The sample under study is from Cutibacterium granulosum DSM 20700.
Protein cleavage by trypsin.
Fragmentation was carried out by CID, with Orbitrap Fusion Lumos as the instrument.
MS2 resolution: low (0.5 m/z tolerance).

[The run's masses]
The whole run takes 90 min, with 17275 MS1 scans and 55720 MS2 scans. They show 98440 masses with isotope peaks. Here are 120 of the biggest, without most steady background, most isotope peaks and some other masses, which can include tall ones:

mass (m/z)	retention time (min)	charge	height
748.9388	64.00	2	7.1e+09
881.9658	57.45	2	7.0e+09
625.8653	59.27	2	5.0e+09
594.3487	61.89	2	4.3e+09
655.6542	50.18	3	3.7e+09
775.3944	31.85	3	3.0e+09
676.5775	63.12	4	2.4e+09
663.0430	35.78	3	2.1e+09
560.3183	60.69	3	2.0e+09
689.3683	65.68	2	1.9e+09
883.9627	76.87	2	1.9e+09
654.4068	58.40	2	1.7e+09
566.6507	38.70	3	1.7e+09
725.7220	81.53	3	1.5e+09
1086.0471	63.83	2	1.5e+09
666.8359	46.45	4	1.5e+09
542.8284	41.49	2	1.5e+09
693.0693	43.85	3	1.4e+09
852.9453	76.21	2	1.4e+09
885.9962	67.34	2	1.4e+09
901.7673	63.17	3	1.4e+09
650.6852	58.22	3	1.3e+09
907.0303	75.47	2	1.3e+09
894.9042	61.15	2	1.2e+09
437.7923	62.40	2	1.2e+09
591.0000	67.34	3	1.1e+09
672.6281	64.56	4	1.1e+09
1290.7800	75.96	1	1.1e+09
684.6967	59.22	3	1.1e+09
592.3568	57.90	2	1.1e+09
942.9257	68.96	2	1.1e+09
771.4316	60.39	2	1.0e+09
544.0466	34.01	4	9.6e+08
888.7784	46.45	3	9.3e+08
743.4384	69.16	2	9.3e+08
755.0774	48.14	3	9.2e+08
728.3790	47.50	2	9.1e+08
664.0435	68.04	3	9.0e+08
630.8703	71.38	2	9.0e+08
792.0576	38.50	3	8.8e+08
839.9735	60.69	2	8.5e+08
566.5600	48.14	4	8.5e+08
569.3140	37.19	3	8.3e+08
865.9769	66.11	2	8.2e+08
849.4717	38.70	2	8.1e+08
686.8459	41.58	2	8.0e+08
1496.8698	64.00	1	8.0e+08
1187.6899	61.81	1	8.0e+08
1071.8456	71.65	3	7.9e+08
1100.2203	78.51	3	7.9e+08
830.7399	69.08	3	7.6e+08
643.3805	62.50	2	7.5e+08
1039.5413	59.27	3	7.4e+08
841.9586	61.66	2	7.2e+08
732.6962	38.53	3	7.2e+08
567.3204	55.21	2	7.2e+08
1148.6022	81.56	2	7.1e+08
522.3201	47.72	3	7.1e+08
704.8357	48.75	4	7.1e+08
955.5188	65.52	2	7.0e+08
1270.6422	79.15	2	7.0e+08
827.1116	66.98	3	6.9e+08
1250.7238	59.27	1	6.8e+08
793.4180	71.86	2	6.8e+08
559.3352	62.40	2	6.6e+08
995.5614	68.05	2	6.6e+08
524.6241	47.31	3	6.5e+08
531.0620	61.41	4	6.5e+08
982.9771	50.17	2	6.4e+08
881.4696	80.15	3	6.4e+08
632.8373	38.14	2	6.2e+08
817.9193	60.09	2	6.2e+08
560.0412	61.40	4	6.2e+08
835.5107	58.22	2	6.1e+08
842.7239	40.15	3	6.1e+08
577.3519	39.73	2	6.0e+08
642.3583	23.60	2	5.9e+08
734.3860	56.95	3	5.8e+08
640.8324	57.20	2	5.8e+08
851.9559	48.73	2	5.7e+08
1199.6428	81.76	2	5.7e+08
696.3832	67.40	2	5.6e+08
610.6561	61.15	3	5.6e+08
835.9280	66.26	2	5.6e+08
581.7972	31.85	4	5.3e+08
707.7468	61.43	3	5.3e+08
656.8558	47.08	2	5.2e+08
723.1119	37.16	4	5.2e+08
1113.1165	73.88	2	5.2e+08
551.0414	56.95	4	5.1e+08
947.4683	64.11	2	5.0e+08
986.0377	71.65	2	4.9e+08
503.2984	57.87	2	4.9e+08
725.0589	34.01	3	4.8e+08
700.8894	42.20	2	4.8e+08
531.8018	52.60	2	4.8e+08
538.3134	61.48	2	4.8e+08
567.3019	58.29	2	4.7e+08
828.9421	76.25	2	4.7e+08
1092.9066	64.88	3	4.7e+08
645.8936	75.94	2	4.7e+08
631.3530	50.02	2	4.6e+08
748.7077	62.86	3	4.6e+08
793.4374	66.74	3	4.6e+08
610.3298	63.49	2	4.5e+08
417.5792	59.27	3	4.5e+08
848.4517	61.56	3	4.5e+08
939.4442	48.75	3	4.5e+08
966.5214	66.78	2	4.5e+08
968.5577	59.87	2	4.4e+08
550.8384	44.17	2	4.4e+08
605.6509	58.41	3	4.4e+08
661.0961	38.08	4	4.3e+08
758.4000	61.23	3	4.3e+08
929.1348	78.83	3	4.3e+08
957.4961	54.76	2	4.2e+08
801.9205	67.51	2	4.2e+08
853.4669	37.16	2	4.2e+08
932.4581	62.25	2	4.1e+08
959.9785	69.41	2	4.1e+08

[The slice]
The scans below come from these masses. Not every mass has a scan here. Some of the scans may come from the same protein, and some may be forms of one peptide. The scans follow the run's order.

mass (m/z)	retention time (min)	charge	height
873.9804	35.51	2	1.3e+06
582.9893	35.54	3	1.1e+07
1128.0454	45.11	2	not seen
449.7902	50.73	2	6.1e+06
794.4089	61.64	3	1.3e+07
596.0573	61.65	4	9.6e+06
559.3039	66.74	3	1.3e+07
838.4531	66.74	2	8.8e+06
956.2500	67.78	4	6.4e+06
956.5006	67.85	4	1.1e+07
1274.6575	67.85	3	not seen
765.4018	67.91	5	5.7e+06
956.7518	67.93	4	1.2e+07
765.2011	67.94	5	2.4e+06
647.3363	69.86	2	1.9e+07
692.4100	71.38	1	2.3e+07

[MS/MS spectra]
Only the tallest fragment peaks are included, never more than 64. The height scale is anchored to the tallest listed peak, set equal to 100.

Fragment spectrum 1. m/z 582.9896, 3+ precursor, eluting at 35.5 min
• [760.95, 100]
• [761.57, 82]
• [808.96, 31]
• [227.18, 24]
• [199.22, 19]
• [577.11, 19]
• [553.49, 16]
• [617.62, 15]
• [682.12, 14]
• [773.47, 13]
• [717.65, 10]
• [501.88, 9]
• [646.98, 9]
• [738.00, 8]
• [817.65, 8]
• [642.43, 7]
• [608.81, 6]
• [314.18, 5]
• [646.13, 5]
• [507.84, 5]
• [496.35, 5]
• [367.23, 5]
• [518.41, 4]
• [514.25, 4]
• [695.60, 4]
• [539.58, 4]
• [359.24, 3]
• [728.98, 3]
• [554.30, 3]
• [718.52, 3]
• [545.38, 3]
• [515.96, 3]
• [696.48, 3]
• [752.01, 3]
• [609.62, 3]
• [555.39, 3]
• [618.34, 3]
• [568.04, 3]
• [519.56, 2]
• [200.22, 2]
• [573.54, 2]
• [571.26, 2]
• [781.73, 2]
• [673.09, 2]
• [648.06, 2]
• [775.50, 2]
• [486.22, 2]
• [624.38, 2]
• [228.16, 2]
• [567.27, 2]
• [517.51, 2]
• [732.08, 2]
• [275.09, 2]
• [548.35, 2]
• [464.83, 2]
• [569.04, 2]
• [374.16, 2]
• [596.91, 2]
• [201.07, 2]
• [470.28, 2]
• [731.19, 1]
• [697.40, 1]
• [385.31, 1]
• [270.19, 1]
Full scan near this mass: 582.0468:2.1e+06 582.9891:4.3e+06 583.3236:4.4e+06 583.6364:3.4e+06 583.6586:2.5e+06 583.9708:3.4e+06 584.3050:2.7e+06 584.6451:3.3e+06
Peptide candidates:
* ILSAEQPLSIQAHPSR 99%
From: mannose-6-phosphate isomerase (H641_03148, U1GKR4)
Identified fragments:
- a2, 199.22
- b2, 227.18
- b3, 314.18
- y3, 359.24
- b4-H2O, 367.23
- b5, 514.25
- y10 2+, 553.49
- parent-H2O 3+, 577.11
- y11 2+ or b12-H2O 2+, 617.62
- b6, 642.43
- y12 2+, 682.12
- y13 2+, 717.65
- y14 2+, 760.95
- y15 2+, 817.65

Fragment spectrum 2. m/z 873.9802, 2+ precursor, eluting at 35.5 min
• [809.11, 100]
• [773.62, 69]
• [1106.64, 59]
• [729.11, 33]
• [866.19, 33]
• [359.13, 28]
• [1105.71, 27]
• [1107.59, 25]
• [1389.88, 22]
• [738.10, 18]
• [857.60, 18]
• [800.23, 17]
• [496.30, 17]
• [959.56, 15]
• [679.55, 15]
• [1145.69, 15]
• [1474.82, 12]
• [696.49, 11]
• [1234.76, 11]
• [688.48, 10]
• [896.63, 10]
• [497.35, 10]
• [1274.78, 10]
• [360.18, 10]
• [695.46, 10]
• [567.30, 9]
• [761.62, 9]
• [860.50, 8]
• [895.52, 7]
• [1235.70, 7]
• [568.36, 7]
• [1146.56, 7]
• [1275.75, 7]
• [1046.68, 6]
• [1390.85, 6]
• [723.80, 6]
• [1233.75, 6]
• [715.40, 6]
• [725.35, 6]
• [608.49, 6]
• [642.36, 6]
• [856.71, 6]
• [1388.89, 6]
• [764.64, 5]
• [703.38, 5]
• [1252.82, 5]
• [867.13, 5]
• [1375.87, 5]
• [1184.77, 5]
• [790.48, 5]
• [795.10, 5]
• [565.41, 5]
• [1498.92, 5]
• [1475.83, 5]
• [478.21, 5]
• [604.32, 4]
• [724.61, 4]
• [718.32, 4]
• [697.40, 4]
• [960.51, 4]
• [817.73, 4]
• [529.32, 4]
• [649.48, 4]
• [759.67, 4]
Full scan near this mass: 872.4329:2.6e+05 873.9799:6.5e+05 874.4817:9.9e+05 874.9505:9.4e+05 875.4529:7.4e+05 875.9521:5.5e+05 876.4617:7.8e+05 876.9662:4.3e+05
Same neutral mass as scan 1, at another charge and at about the same time. The peaks in common include scan 1's b6, y3 and y15 2+.
Peptide candidates:
* ILSAEQPLSIQAHPSR 99%
From: mannose-6-phosphate isomerase (H641_03148, U1GKR4)
Identified fragments:
- y3, 359.13
- y3 isotope, 360.18
- y4-H2O, 478.21
- y4 or b5-H2O, 496.30
- y5, 567.30
- b6, 642.36
- y6, 695.46
- y7-H2O, 790.48
- y15 2+, 817.73
- y8, 895.52
- y10, 1105.71
- b12-NH3, 1234.76
- b12-NH3 isotope, 1235.70
- b13, 1388.89

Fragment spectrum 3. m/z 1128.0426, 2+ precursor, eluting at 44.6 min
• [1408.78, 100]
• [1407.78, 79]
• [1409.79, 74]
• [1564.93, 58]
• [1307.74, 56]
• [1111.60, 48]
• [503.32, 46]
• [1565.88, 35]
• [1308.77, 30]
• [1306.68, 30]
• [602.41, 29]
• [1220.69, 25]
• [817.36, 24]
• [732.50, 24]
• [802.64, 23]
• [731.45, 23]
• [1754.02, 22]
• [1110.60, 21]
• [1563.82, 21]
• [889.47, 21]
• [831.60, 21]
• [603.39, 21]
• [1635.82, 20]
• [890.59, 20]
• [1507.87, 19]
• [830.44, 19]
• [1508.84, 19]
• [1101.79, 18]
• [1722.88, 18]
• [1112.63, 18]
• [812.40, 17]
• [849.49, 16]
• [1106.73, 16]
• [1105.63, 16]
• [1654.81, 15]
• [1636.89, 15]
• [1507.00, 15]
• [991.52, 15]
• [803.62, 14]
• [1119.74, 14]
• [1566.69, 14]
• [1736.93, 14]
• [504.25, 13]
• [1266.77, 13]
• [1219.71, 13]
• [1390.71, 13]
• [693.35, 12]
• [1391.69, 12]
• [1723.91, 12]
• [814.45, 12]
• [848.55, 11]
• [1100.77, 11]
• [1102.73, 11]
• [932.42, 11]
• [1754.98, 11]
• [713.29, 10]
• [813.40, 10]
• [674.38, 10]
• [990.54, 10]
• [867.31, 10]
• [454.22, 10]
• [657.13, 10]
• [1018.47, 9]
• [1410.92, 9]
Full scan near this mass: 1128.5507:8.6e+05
Peptide candidates:
* MSLTTSAGVTSNDTSAEVTQVR 99%
From: mannose-6-phosphate isomerase (H641_03148, U1GKR4)
Identified fragments:
- y4, 503.32
- y4 isotope, 504.25
- y5, 602.41
- b7-H2O, 674.38
- y6, 731.45
- b9-H2O, 830.44
- b9, 848.55
- y8, 889.47
- y9, 990.54
- b11-H2O, 1018.47
- y10, 1105.63
- y11, 1219.71
- y12, 1306.68
- y13-NH3, 1390.71
- y13-NH3 isotope, 1391.69
- y13, 1407.78
- y15, 1563.82
- b17-H2O, 1635.82
- b17-H2O isotope, 1636.89

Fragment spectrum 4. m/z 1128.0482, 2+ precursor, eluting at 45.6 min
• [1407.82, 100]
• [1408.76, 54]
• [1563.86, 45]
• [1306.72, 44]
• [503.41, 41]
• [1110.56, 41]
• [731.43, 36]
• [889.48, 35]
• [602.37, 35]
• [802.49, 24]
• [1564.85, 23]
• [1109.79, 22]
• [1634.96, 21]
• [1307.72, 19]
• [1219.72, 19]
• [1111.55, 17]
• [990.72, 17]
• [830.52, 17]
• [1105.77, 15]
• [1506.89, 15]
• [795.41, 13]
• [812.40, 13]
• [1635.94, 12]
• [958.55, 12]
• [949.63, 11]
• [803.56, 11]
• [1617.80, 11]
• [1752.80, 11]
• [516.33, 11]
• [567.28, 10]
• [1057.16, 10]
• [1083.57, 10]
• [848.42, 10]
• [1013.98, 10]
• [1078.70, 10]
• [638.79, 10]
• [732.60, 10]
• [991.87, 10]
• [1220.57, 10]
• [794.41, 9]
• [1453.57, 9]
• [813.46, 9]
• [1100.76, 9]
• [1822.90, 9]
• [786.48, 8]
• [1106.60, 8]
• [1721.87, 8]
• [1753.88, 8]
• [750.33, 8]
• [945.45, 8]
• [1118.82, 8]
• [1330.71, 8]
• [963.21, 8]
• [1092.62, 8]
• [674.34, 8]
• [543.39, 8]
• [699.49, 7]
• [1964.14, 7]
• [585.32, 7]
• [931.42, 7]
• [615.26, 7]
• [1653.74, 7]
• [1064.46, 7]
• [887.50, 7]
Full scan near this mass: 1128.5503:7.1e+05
Same precursor as scan 3. Shared peaks include that scan's y5, y8, y9, y10, y11, y12, y13 and y15.
Peptide candidates:
* MSLTTSAGVTSNDTSAEVTQVR 99%
From: mannose-6-phosphate isomerase (H641_03148, U1GKR4)
Identified fragments:
- y4, 503.41
- b5-H2O, 516.33
- y5-NH3, 585.32
- y5, 602.37
- b7-H2O, 674.34
- y6 or b8-H2O, 731.43
- y7, 802.49
- y7 isotope, 803.56
- b9-H2O, 830.52
- b9, 848.42
- y8, 889.48
- b10-H2O, 931.42
- b10, 949.63
- y9, 990.72
- y9 isotope, 991.87
- y10, 1105.77
- y10 isotope, 1106.60
- y11, 1219.72
- y11 isotope, 1220.57
- y12, 1306.72
- y12 isotope, 1307.72
- y13, 1407.82
- y13 isotope, 1408.76
- y14, 1506.89
- y15, 1563.86
- y15 isotope, 1564.85
- y16-NH3, 1617.80
- y16, 1634.96
- y16 isotope, 1635.94
- b17, 1653.74
- y17, 1721.87
- b18, 1752.80
- b18 isotope, 1753.88
- y18, 1822.90
- b20-H2O, 1964.14

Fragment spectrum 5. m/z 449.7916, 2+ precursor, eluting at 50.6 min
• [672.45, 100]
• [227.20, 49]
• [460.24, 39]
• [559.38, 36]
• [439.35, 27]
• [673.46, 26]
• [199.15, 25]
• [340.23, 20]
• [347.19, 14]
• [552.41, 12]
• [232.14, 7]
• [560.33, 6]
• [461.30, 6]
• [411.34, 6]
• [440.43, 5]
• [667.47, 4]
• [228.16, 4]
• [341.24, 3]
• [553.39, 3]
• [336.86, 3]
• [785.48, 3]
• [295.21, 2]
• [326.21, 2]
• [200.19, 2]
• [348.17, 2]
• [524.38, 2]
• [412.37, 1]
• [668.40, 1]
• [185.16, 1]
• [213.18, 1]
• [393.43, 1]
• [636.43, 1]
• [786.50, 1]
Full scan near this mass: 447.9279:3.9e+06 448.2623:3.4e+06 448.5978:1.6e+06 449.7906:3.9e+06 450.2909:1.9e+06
Peptide candidates:
* ILLVLDGR 99%
From: mannose-6-phosphate isomerase (H641_03148, U1GKR4)
Identified fragments:
- a2, 199.15
- b2, 227.20
- y2, 232.14
- y6 2+, 336.86
- b3, 340.23
- y3, 347.19
- a4, 411.34
- b4, 439.35
- b4 isotope, 440.43
- y4, 460.24
- y4 isotope, 461.30
- b5, 552.41
- b5 isotope, 553.39
- y5, 559.38
- y5 isotope, 560.33
- b6, 667.47
- b6 isotope, 668.40
- y6, 672.45
- y6 isotope, 673.46
- y7, 785.48
- y7 isotope, 786.50

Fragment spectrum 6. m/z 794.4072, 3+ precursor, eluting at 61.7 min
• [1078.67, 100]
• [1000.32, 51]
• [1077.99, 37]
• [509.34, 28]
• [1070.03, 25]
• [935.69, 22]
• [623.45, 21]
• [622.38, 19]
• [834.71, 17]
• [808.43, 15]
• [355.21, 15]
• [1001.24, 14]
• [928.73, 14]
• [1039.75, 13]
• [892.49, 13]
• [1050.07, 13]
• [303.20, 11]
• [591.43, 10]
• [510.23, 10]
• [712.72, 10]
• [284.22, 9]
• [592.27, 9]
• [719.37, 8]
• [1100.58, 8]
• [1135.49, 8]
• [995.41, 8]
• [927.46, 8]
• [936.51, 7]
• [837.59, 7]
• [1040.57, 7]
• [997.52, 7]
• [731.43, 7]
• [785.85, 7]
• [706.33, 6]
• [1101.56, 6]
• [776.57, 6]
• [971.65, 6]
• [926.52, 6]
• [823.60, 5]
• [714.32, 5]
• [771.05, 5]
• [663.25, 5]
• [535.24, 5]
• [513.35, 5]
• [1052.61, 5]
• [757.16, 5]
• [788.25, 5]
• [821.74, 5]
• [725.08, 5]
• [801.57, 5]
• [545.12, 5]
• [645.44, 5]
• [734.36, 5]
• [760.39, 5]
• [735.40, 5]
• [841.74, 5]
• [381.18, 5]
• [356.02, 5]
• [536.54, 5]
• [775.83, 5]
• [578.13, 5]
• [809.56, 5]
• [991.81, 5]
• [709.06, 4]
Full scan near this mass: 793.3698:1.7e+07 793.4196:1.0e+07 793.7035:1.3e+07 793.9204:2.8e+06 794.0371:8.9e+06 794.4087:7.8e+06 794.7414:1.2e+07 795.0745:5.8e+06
Peptide candidates:
* LLGVESDGRPWAEYWLGAHPK 99%
From: mannose-6-phosphate isomerase (H641_03148, U1GKR4)
Identified fragments:
- b3, 284.22
- a4, 355.21
- y3, 381.18
- y5, 509.34
- y5 isotope, 510.23
- y6, 622.38
- b7, 714.32
- y7, 808.43
- y7 isotope, 809.56
- y14 2+, 834.71
- b9, 927.46
- y16 2+, 935.69
- y8, 971.65
- y17 2+, 1000.32
- b19 2+, 1070.03
- y19 2+, 1077.99
- y9, 1100.58
- y9 isotope, 1101.56

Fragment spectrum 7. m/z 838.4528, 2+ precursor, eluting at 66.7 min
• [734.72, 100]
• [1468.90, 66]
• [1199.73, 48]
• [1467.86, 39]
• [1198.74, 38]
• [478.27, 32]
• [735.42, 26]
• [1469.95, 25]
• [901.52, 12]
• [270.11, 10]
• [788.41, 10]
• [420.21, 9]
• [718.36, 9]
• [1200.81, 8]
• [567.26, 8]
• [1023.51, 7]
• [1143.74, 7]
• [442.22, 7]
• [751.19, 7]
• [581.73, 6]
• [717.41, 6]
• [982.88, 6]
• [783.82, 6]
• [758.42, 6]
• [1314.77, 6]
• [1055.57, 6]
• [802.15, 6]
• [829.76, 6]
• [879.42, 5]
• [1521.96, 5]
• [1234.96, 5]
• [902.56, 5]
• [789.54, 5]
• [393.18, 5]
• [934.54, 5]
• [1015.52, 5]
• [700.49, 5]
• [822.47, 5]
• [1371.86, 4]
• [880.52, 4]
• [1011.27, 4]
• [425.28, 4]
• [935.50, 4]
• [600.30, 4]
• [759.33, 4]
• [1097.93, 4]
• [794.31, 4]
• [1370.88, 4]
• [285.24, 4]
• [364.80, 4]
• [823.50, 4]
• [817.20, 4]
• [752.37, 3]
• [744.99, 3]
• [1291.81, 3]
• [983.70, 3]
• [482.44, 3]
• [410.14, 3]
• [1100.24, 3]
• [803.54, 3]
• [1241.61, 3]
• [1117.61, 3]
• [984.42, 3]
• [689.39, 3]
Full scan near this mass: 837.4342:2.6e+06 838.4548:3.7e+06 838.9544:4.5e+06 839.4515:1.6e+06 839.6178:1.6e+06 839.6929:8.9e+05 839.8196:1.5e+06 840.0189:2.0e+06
Peptide candidates:
* AHPGDPSILAALLMNR 99%
From: mannose-6-phosphate isomerase (H641_03148, U1GKR4)
Identified fragments:
- y3, 420.21
- b5, 478.27
- y6-NH3, 700.49
- y6, 717.41
- y14 2+, 734.72
- y7, 788.41
- y7 isotope, 789.54
- y8, 901.52
- y8 isotope, 902.56
- b12, 1143.74
- y11, 1198.74
- y14, 1467.86

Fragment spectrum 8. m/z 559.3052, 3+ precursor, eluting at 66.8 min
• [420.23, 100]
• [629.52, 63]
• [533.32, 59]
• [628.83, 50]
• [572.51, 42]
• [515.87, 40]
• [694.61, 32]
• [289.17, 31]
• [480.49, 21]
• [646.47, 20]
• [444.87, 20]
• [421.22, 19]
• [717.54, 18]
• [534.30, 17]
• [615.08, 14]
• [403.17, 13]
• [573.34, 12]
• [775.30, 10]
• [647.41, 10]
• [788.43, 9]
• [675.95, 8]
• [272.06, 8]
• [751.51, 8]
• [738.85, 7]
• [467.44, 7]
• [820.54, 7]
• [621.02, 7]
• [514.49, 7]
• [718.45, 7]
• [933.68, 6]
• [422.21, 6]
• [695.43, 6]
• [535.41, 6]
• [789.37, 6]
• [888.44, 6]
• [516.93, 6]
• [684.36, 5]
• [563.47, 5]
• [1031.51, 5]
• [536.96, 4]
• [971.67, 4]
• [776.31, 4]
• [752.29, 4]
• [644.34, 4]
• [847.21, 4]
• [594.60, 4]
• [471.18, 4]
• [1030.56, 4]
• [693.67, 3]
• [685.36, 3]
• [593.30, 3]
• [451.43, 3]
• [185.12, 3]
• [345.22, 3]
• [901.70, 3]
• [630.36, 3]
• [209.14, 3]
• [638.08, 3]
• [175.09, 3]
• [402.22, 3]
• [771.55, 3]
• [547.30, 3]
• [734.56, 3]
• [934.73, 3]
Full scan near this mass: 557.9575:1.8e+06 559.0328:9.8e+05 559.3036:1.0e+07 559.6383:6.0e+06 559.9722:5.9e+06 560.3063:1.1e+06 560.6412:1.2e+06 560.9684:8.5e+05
The same neutral mass as scan 7, in a different charge state and at about the same time. Shared peaks include that scan's y3, y6, y7, y8 and y14 2+.
Peptide candidates:
* AHPGDPSILAALLMNR 99%
From: mannose-6-phosphate isomerase (H641_03148, U1GKR4)
Identified fragments:
- y1, 175.09
- b2, 209.14
- y2, 289.17
- b4-H2O, 345.22
- y3-H2O, 402.22
- y3-NH3, 403.17
- y3, 420.23
- y3 isotope, 421.22
- b9 2+, 444.87
- y8 2+, 451.43
- b10 2+, 480.49
- b11 2+, 515.87
- y4, 533.32
- y4 isotope, 534.30
- a6, 547.30
- b12 2+, 572.51
- b13 2+, 628.83
- b7-H2O, 644.34
- y5, 646.47
- y5 isotope, 647.41
- b14 2+, 694.61
- y6, 717.54
- y6 isotope, 718.45
- y14 2+, 734.56
- b15 2+, 751.51
- b8, 775.30
- b8 isotope, 776.31
- y7, 788.43
- b9, 888.44
- y8, 901.70
- b11, 1030.56

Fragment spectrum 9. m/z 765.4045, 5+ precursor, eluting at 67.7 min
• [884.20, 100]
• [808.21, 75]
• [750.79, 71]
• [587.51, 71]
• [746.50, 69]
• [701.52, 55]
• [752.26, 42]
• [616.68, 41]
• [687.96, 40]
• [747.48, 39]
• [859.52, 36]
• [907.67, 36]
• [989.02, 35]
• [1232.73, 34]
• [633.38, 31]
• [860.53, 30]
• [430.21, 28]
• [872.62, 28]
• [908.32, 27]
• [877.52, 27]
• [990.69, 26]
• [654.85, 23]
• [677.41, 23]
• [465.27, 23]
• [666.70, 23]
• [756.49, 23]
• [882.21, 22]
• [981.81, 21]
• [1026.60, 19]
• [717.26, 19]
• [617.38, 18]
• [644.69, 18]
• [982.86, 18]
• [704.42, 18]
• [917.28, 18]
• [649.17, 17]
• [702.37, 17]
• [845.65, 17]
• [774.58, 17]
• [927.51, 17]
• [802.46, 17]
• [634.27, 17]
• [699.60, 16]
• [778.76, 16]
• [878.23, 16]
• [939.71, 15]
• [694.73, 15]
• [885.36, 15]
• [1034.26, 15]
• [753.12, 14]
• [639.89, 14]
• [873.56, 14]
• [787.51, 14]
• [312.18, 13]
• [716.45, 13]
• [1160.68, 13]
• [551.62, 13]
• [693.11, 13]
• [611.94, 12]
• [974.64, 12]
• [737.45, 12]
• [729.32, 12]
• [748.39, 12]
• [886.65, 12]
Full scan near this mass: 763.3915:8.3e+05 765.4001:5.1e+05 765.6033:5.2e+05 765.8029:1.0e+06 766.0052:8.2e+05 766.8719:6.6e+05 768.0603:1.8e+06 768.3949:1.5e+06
Peptide candidates:
* HIDVPALLDQADLTATSVEPWRPQQLPGGLQHYR picked at isotope +1 98%
From: mannose-6-phosphate isomerase (H641_03148, U1GKR4)
Identified fragments:
- b8 2+, 430.21
- b4, 465.27
- b11 2+, 587.51
- b6, 633.38
- b6 isotope, 634.27
- y17 3+, 687.96
- b13 2+, 701.52
- y5, 716.45
- b7, 746.50
- b7 isotope, 747.48
- y19 3+, 750.79
- b14 2+, 752.26
- y6-NH3, 756.49
- b15 2+, 787.51
- y21 3+, 808.21
- y22 3+, 845.65
- b8, 859.52
- b17-H2O 2+, 872.62
- y23 3+, 884.20
- y24 3+, 907.67
- y15 2+, 917.28
- y8, 927.51
- b9, 974.64
- y16 2+, 981.81
- y20 2+, 1160.68

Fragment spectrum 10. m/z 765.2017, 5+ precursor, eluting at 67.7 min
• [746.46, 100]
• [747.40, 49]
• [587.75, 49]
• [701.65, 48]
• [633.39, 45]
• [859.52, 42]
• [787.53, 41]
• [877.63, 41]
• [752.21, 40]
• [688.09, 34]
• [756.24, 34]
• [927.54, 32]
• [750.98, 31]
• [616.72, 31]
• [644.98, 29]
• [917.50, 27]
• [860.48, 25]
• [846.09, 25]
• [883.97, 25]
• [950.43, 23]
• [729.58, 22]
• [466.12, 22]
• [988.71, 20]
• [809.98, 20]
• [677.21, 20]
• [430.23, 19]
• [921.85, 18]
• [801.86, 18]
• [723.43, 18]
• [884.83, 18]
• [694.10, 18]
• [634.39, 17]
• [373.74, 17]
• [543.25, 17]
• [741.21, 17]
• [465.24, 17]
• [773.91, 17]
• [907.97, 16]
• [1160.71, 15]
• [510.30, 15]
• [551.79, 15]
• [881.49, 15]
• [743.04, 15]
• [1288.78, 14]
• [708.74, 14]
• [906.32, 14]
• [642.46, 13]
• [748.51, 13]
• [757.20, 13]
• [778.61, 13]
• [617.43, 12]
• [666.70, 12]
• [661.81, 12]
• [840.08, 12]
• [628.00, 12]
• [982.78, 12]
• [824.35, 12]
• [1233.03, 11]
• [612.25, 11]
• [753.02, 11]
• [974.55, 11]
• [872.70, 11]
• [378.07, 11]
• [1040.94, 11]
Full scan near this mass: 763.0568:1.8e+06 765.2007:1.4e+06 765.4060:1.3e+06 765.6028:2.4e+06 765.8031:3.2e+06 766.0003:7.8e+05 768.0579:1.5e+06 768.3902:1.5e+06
Peptide candidates:
* HIDVPALLDQADLTATSVEPWRPQQLPGGLQHYR 90%
From: mannose-6-phosphate isomerase (H641_03148, U1GKR4)
Identified fragments:
- b7 2+, 373.74
- b4, 465.24
- b10 2+, 551.79
- b11 2+, 587.75
- b6, 633.39
- b6 isotope, 634.39
- b12 2+, 644.98
- y17 3+, 688.09
- b13 2+, 701.65
- b7, 746.46
- b7 isotope, 747.40
- b14 2+, 752.21
- b15 2+, 787.53
- b8, 859.52
- b8 isotope, 860.48
- b17-H2O 2+, 872.70
- b17 2+, 881.49
- y8, 927.54
- y25 3+, 950.43
- b9, 974.55
- y26 3+, 988.71
- y20 2+, 1160.71
- b12, 1288.78

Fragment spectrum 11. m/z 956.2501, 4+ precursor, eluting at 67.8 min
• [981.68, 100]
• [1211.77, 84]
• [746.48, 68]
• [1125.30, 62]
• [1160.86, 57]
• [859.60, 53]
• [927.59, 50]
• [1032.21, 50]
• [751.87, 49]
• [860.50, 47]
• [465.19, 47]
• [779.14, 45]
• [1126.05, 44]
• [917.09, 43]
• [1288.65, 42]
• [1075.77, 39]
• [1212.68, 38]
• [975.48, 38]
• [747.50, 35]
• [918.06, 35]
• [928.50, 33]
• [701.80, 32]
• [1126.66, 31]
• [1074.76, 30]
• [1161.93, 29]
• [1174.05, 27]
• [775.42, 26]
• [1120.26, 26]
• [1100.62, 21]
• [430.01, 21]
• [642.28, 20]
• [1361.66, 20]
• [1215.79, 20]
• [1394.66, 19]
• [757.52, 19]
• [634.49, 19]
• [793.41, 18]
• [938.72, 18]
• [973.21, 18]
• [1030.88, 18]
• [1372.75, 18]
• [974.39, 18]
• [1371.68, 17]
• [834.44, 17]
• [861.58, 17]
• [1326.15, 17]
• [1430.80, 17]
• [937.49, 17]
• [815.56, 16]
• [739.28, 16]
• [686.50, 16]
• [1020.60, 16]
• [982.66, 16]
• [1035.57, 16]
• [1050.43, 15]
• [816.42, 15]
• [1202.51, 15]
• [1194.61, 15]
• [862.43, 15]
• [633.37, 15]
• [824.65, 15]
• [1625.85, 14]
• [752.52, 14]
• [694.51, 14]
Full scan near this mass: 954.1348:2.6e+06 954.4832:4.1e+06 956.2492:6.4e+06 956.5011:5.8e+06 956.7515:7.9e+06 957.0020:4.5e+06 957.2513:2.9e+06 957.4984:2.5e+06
Same neutral mass as scan 10, at another charge and at about the same time. Shared peaks include that scan's b6, b7, b8, b12, b13 2+, b14 2+, y8 and y20 2+.
Peptide candidates:
* HIDVPALLDQADLTATSVEPWRPQQLPGGLQHYR 99%
From: mannose-6-phosphate isomerase (H641_03148, U1GKR4)
Identified fragments:
- b4, 465.19
- b6, 633.37
- b13 2+, 701.80
- b7, 746.48
- b7 isotope, 747.50
- b14 2+, 751.87
- y13 2+, 775.42
- b8, 859.60
- y15 2+, 917.09
- y8, 927.59
- y8 isotope, 928.50
- y16 2+, 981.68
- y18 2+, 1074.76
- y30 3+, 1120.26
- y19 2+, 1125.30
- y20 2+, 1160.86
- b12, 1288.65

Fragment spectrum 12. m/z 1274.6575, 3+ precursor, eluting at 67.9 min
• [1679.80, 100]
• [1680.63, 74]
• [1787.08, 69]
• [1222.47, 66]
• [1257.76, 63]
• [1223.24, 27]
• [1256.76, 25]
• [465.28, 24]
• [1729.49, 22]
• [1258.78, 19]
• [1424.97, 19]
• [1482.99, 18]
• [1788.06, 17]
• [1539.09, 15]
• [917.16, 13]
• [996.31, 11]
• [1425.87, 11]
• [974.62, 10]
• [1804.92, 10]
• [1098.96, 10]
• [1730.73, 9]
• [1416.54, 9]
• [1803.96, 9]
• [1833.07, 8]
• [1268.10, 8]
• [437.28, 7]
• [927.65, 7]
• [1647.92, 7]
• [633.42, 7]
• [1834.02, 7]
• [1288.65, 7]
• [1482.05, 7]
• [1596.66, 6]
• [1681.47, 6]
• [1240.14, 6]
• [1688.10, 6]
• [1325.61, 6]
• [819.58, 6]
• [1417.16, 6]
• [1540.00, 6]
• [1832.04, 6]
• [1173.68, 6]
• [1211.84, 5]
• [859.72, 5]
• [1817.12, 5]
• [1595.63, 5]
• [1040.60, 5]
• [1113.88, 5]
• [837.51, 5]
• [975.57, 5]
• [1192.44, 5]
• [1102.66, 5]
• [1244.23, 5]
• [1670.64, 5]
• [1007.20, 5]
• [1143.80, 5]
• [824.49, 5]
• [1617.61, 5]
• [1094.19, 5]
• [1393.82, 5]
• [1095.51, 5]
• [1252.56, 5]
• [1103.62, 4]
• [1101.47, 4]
Same neutral mass as scan 11, in a different charge state and at about the same time. Recurring here: scan 11's b4, b6, b8, b12, y8 and y15 2+.
Peptide candidates:
* HIDVPALLDQADLTATSVEPWRPQQLPGGLQHYR 90%
From: mannose-6-phosphate isomerase (H641_03148, U1GKR4)
Identified fragments:
- a4, 437.28
- b4, 465.28
- b6, 633.42
- b8, 859.72
- y15 2+, 917.16
- y8, 927.65
- b9, 974.62
- b9 isotope, 975.57
- y9, 1040.60
- b10, 1102.66
- b11, 1173.68
- b12, 1288.65
- y12, 1393.82
- y25 2+, 1424.97
- y27 2+, 1539.09
- y28 2+, 1595.63
- y30 2+, 1679.80
- y15, 1833.07
- y15 isotope, 1834.02

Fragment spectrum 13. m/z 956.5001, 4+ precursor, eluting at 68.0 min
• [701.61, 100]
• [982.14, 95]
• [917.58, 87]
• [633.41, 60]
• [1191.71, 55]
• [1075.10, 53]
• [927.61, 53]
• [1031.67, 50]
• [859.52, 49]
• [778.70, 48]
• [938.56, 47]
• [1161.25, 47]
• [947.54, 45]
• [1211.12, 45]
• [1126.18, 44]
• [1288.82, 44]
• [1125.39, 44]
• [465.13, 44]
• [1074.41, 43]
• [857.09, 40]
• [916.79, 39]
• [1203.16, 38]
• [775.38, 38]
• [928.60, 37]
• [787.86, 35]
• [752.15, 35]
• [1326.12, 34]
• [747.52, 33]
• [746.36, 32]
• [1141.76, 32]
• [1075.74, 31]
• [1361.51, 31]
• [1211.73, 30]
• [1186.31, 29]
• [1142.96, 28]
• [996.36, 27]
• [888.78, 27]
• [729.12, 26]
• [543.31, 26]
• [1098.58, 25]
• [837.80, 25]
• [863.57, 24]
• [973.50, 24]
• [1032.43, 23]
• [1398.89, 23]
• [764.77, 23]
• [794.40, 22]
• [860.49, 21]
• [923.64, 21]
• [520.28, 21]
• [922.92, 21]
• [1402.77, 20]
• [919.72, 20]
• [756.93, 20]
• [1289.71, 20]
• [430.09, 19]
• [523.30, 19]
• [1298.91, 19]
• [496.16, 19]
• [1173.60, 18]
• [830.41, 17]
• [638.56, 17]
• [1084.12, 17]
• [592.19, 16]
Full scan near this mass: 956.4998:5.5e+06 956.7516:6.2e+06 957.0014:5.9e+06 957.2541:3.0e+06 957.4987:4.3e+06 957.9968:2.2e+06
Peptide candidates:
* HIDVPALLDQADLTATSVEPWRPQ(+0.98)QLPGGLQHYR 35%
* HIDVPALLDQADLTATSVEPWRPQQ(+0.98)LPGGLQHYR 35%
* HIDVPALLDQADLTATSVEPWRPQQLPGGLQ(+0.98)HYR 10%
* something unlisted 20%
Same sequence; the site is what is uncertain.
From: mannose-6-phosphate isomerase (H641_03148, U1GKR4), if the peptide is right
Identified fragments for the leading candidate:
- b4, 465.13
- b6, 633.41
- b13 2+, 701.61
- b7, 746.36
- b14 2+, 752.15
- y7, 830.41
- b8, 859.52
- b8 isotope, 860.49
- y15 2+, 917.58
- y8, 927.61
- y8 isotope, 928.60
- y16 2+, 982.14
- y17 2+, 1031.67
- y18 2+, 1075.10
- y20 2+, 1161.25
- b11, 1173.60
- y32 3+, 1191.71
- y21 2+, 1211.73
- b12, 1288.82
- b12 isotope, 1289.71
- y23 2+, 1326.12
- y24 2+, 1361.51

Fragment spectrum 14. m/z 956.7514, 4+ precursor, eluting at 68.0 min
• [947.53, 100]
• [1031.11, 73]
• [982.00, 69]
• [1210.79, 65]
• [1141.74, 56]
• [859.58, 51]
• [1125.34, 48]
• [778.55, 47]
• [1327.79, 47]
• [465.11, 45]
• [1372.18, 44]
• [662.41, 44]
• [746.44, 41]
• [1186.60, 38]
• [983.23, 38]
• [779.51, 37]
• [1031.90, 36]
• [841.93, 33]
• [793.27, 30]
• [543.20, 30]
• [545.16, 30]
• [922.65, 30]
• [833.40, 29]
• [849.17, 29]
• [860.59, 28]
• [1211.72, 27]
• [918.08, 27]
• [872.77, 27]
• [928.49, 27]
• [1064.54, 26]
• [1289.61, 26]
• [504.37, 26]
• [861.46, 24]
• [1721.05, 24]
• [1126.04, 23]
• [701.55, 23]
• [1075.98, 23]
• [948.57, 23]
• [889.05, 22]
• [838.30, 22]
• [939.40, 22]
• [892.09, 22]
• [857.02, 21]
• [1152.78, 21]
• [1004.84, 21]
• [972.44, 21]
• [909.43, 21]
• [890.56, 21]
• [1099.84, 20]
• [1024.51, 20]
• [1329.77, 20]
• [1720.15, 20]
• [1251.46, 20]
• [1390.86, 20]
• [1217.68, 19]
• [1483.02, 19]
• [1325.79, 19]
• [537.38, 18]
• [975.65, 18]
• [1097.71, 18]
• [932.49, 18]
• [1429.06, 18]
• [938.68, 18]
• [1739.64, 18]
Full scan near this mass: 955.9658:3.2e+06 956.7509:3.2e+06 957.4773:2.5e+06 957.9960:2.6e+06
Peptide candidates:
* HIDVPALLDQADLTATSVEPWRPQQLPGGLQ(+0.98)HYR picked at isotope +1 40%
* HIDVPALLDQADLTATSVEPWRPQQLPGGLQHYR picked at isotope +2 35%
* HIDVPALLDQADLTATSVEPWRPQQ(+0.98)LPGGLQHYR picked at isotope +1 5%
* something unlisted 20%
Either deamidation, or the instrument picked a heavier isotope.
From: mannose-6-phosphate isomerase (H641_03148, U1GKR4)
Identified fragments for the leading candidate:
- b4, 465.11
- b13 2+, 701.55
- b7, 746.44
- b16 2+, 838.30
- b8, 859.58
- b8 isotope, 860.59
- y8, 928.49
- y16 2+, 982.00
- y9-NH3, 1024.51
- y28 3+, 1064.54
- y19 2+, 1125.34
- y23 2+, 1325.79
- b24 2+, 1327.79
- y26 2+, 1483.02

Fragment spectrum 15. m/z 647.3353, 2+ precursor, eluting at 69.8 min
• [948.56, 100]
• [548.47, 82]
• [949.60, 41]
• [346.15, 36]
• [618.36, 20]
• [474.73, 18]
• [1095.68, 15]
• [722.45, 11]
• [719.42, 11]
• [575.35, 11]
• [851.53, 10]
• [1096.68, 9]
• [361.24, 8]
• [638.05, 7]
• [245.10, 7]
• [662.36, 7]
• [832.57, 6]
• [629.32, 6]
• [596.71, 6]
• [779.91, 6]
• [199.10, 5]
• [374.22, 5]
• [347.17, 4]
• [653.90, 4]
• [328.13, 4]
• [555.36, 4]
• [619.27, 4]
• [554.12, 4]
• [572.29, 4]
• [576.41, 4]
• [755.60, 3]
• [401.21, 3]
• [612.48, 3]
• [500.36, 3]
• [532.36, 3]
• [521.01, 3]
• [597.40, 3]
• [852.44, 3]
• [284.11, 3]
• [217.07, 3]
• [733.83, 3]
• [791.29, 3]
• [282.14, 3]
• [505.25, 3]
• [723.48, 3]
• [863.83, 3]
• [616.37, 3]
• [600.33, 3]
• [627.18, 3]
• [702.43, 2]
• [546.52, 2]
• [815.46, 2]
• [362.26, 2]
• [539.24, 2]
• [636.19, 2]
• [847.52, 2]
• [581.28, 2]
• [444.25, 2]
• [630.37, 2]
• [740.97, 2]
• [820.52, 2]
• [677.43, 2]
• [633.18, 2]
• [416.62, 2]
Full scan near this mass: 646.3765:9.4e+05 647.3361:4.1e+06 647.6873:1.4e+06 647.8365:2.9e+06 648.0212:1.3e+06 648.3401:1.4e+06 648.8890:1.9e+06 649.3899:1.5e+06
Peptide candidates:
* TPFPEFTLWR 99%
From: mannose-6-phosphate isomerase (H641_03148, U1GKR4)
Identified fragments:
- b2, 199.10
- b3-H2O, 328.13
- b3, 346.15
- y2, 361.24
- y2 isotope, 362.26
- y7 2+, 474.73
- y8 2+, 548.47
- b5, 572.29
- y4, 575.35
- y4 isotope, 576.41
- b6, 719.42
- y5, 722.45
- y5 isotope, 723.48
- b7, 820.52
- y6, 851.53
- y6 isotope, 852.44
- y7, 948.56
- y7 isotope, 949.60
- y8, 1095.68
- y8 isotope, 1096.68

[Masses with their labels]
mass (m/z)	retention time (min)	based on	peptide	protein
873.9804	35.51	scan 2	ILSAEQPLSIQAHPSR	mannose-6-phosphate isomerase (U1GKR4)
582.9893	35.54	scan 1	ILSAEQPLSIQAHPSR	mannose-6-phosphate isomerase (U1GKR4)
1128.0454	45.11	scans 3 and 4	MSLTTSAGVTSNDTSAEVTQVR	mannose-6-phosphate isomerase (U1GKR4)
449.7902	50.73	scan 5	ILLVLDGR	mannose-6-phosphate isomerase (U1GKR4)
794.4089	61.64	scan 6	LLGVESDGRPWAEYWLGAHPK	mannose-6-phosphate isomerase (U1GKR4)
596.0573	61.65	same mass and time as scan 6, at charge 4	LLGVESDGRPWAEYWLGAHPK	mannose-6-phosphate isomerase (U1GKR4)
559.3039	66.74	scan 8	AHPGDPSILAALLMNR	mannose-6-phosphate isomerase (U1GKR4)
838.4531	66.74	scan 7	AHPGDPSILAALLMNR	mannose-6-phosphate isomerase (U1GKR4)
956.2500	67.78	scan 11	HIDVPALLDQADLTATSVEPWRPQQLPGGLQHYR	mannose-6-phosphate isomerase (U1GKR4)
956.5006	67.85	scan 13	HIDVPALLDQADLTATSVEPWRPQ(+0.98)QLPGGLQHYR (only a guess)	mannose-6-phosphate isomerase (U1GKR4), if the peptide is right
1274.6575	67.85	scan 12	HIDVPALLDQADLTATSVEPWRPQQLPGGLQHYR	mannose-6-phosphate isomerase (U1GKR4)
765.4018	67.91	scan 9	HIDVPALLDQADLTATSVEPWRPQQLPGGLQHYR picked at isotope +1	mannose-6-phosphate isomerase (U1GKR4)
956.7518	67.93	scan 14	HIDVPALLDQADLTATSVEPWRPQQLPGGLQ(+0.98)HYR picked at isotope +1 (uncertain)	mannose-6-phosphate isomerase (U1GKR4)
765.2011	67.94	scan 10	HIDVPALLDQADLTATSVEPWRPQQLPGGLQHYR	mannose-6-phosphate isomerase (U1GKR4)
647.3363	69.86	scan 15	TPFPEFTLWR	mannose-6-phosphate isomerase (U1GKR4)
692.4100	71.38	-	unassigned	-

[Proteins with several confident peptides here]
- Scans 1, 2, 3, 4, 5, 6, 7, 8, 9, 10, 11, 12, 14 and 15: 7 peptides of mannose-6-phosphate isomerase (H641_03148, U1GKR4). These scans cover residues 22-42, 94-109, 243-258, 301-344 and 361-390 of its 426 residues. Scan 13 may belong here too.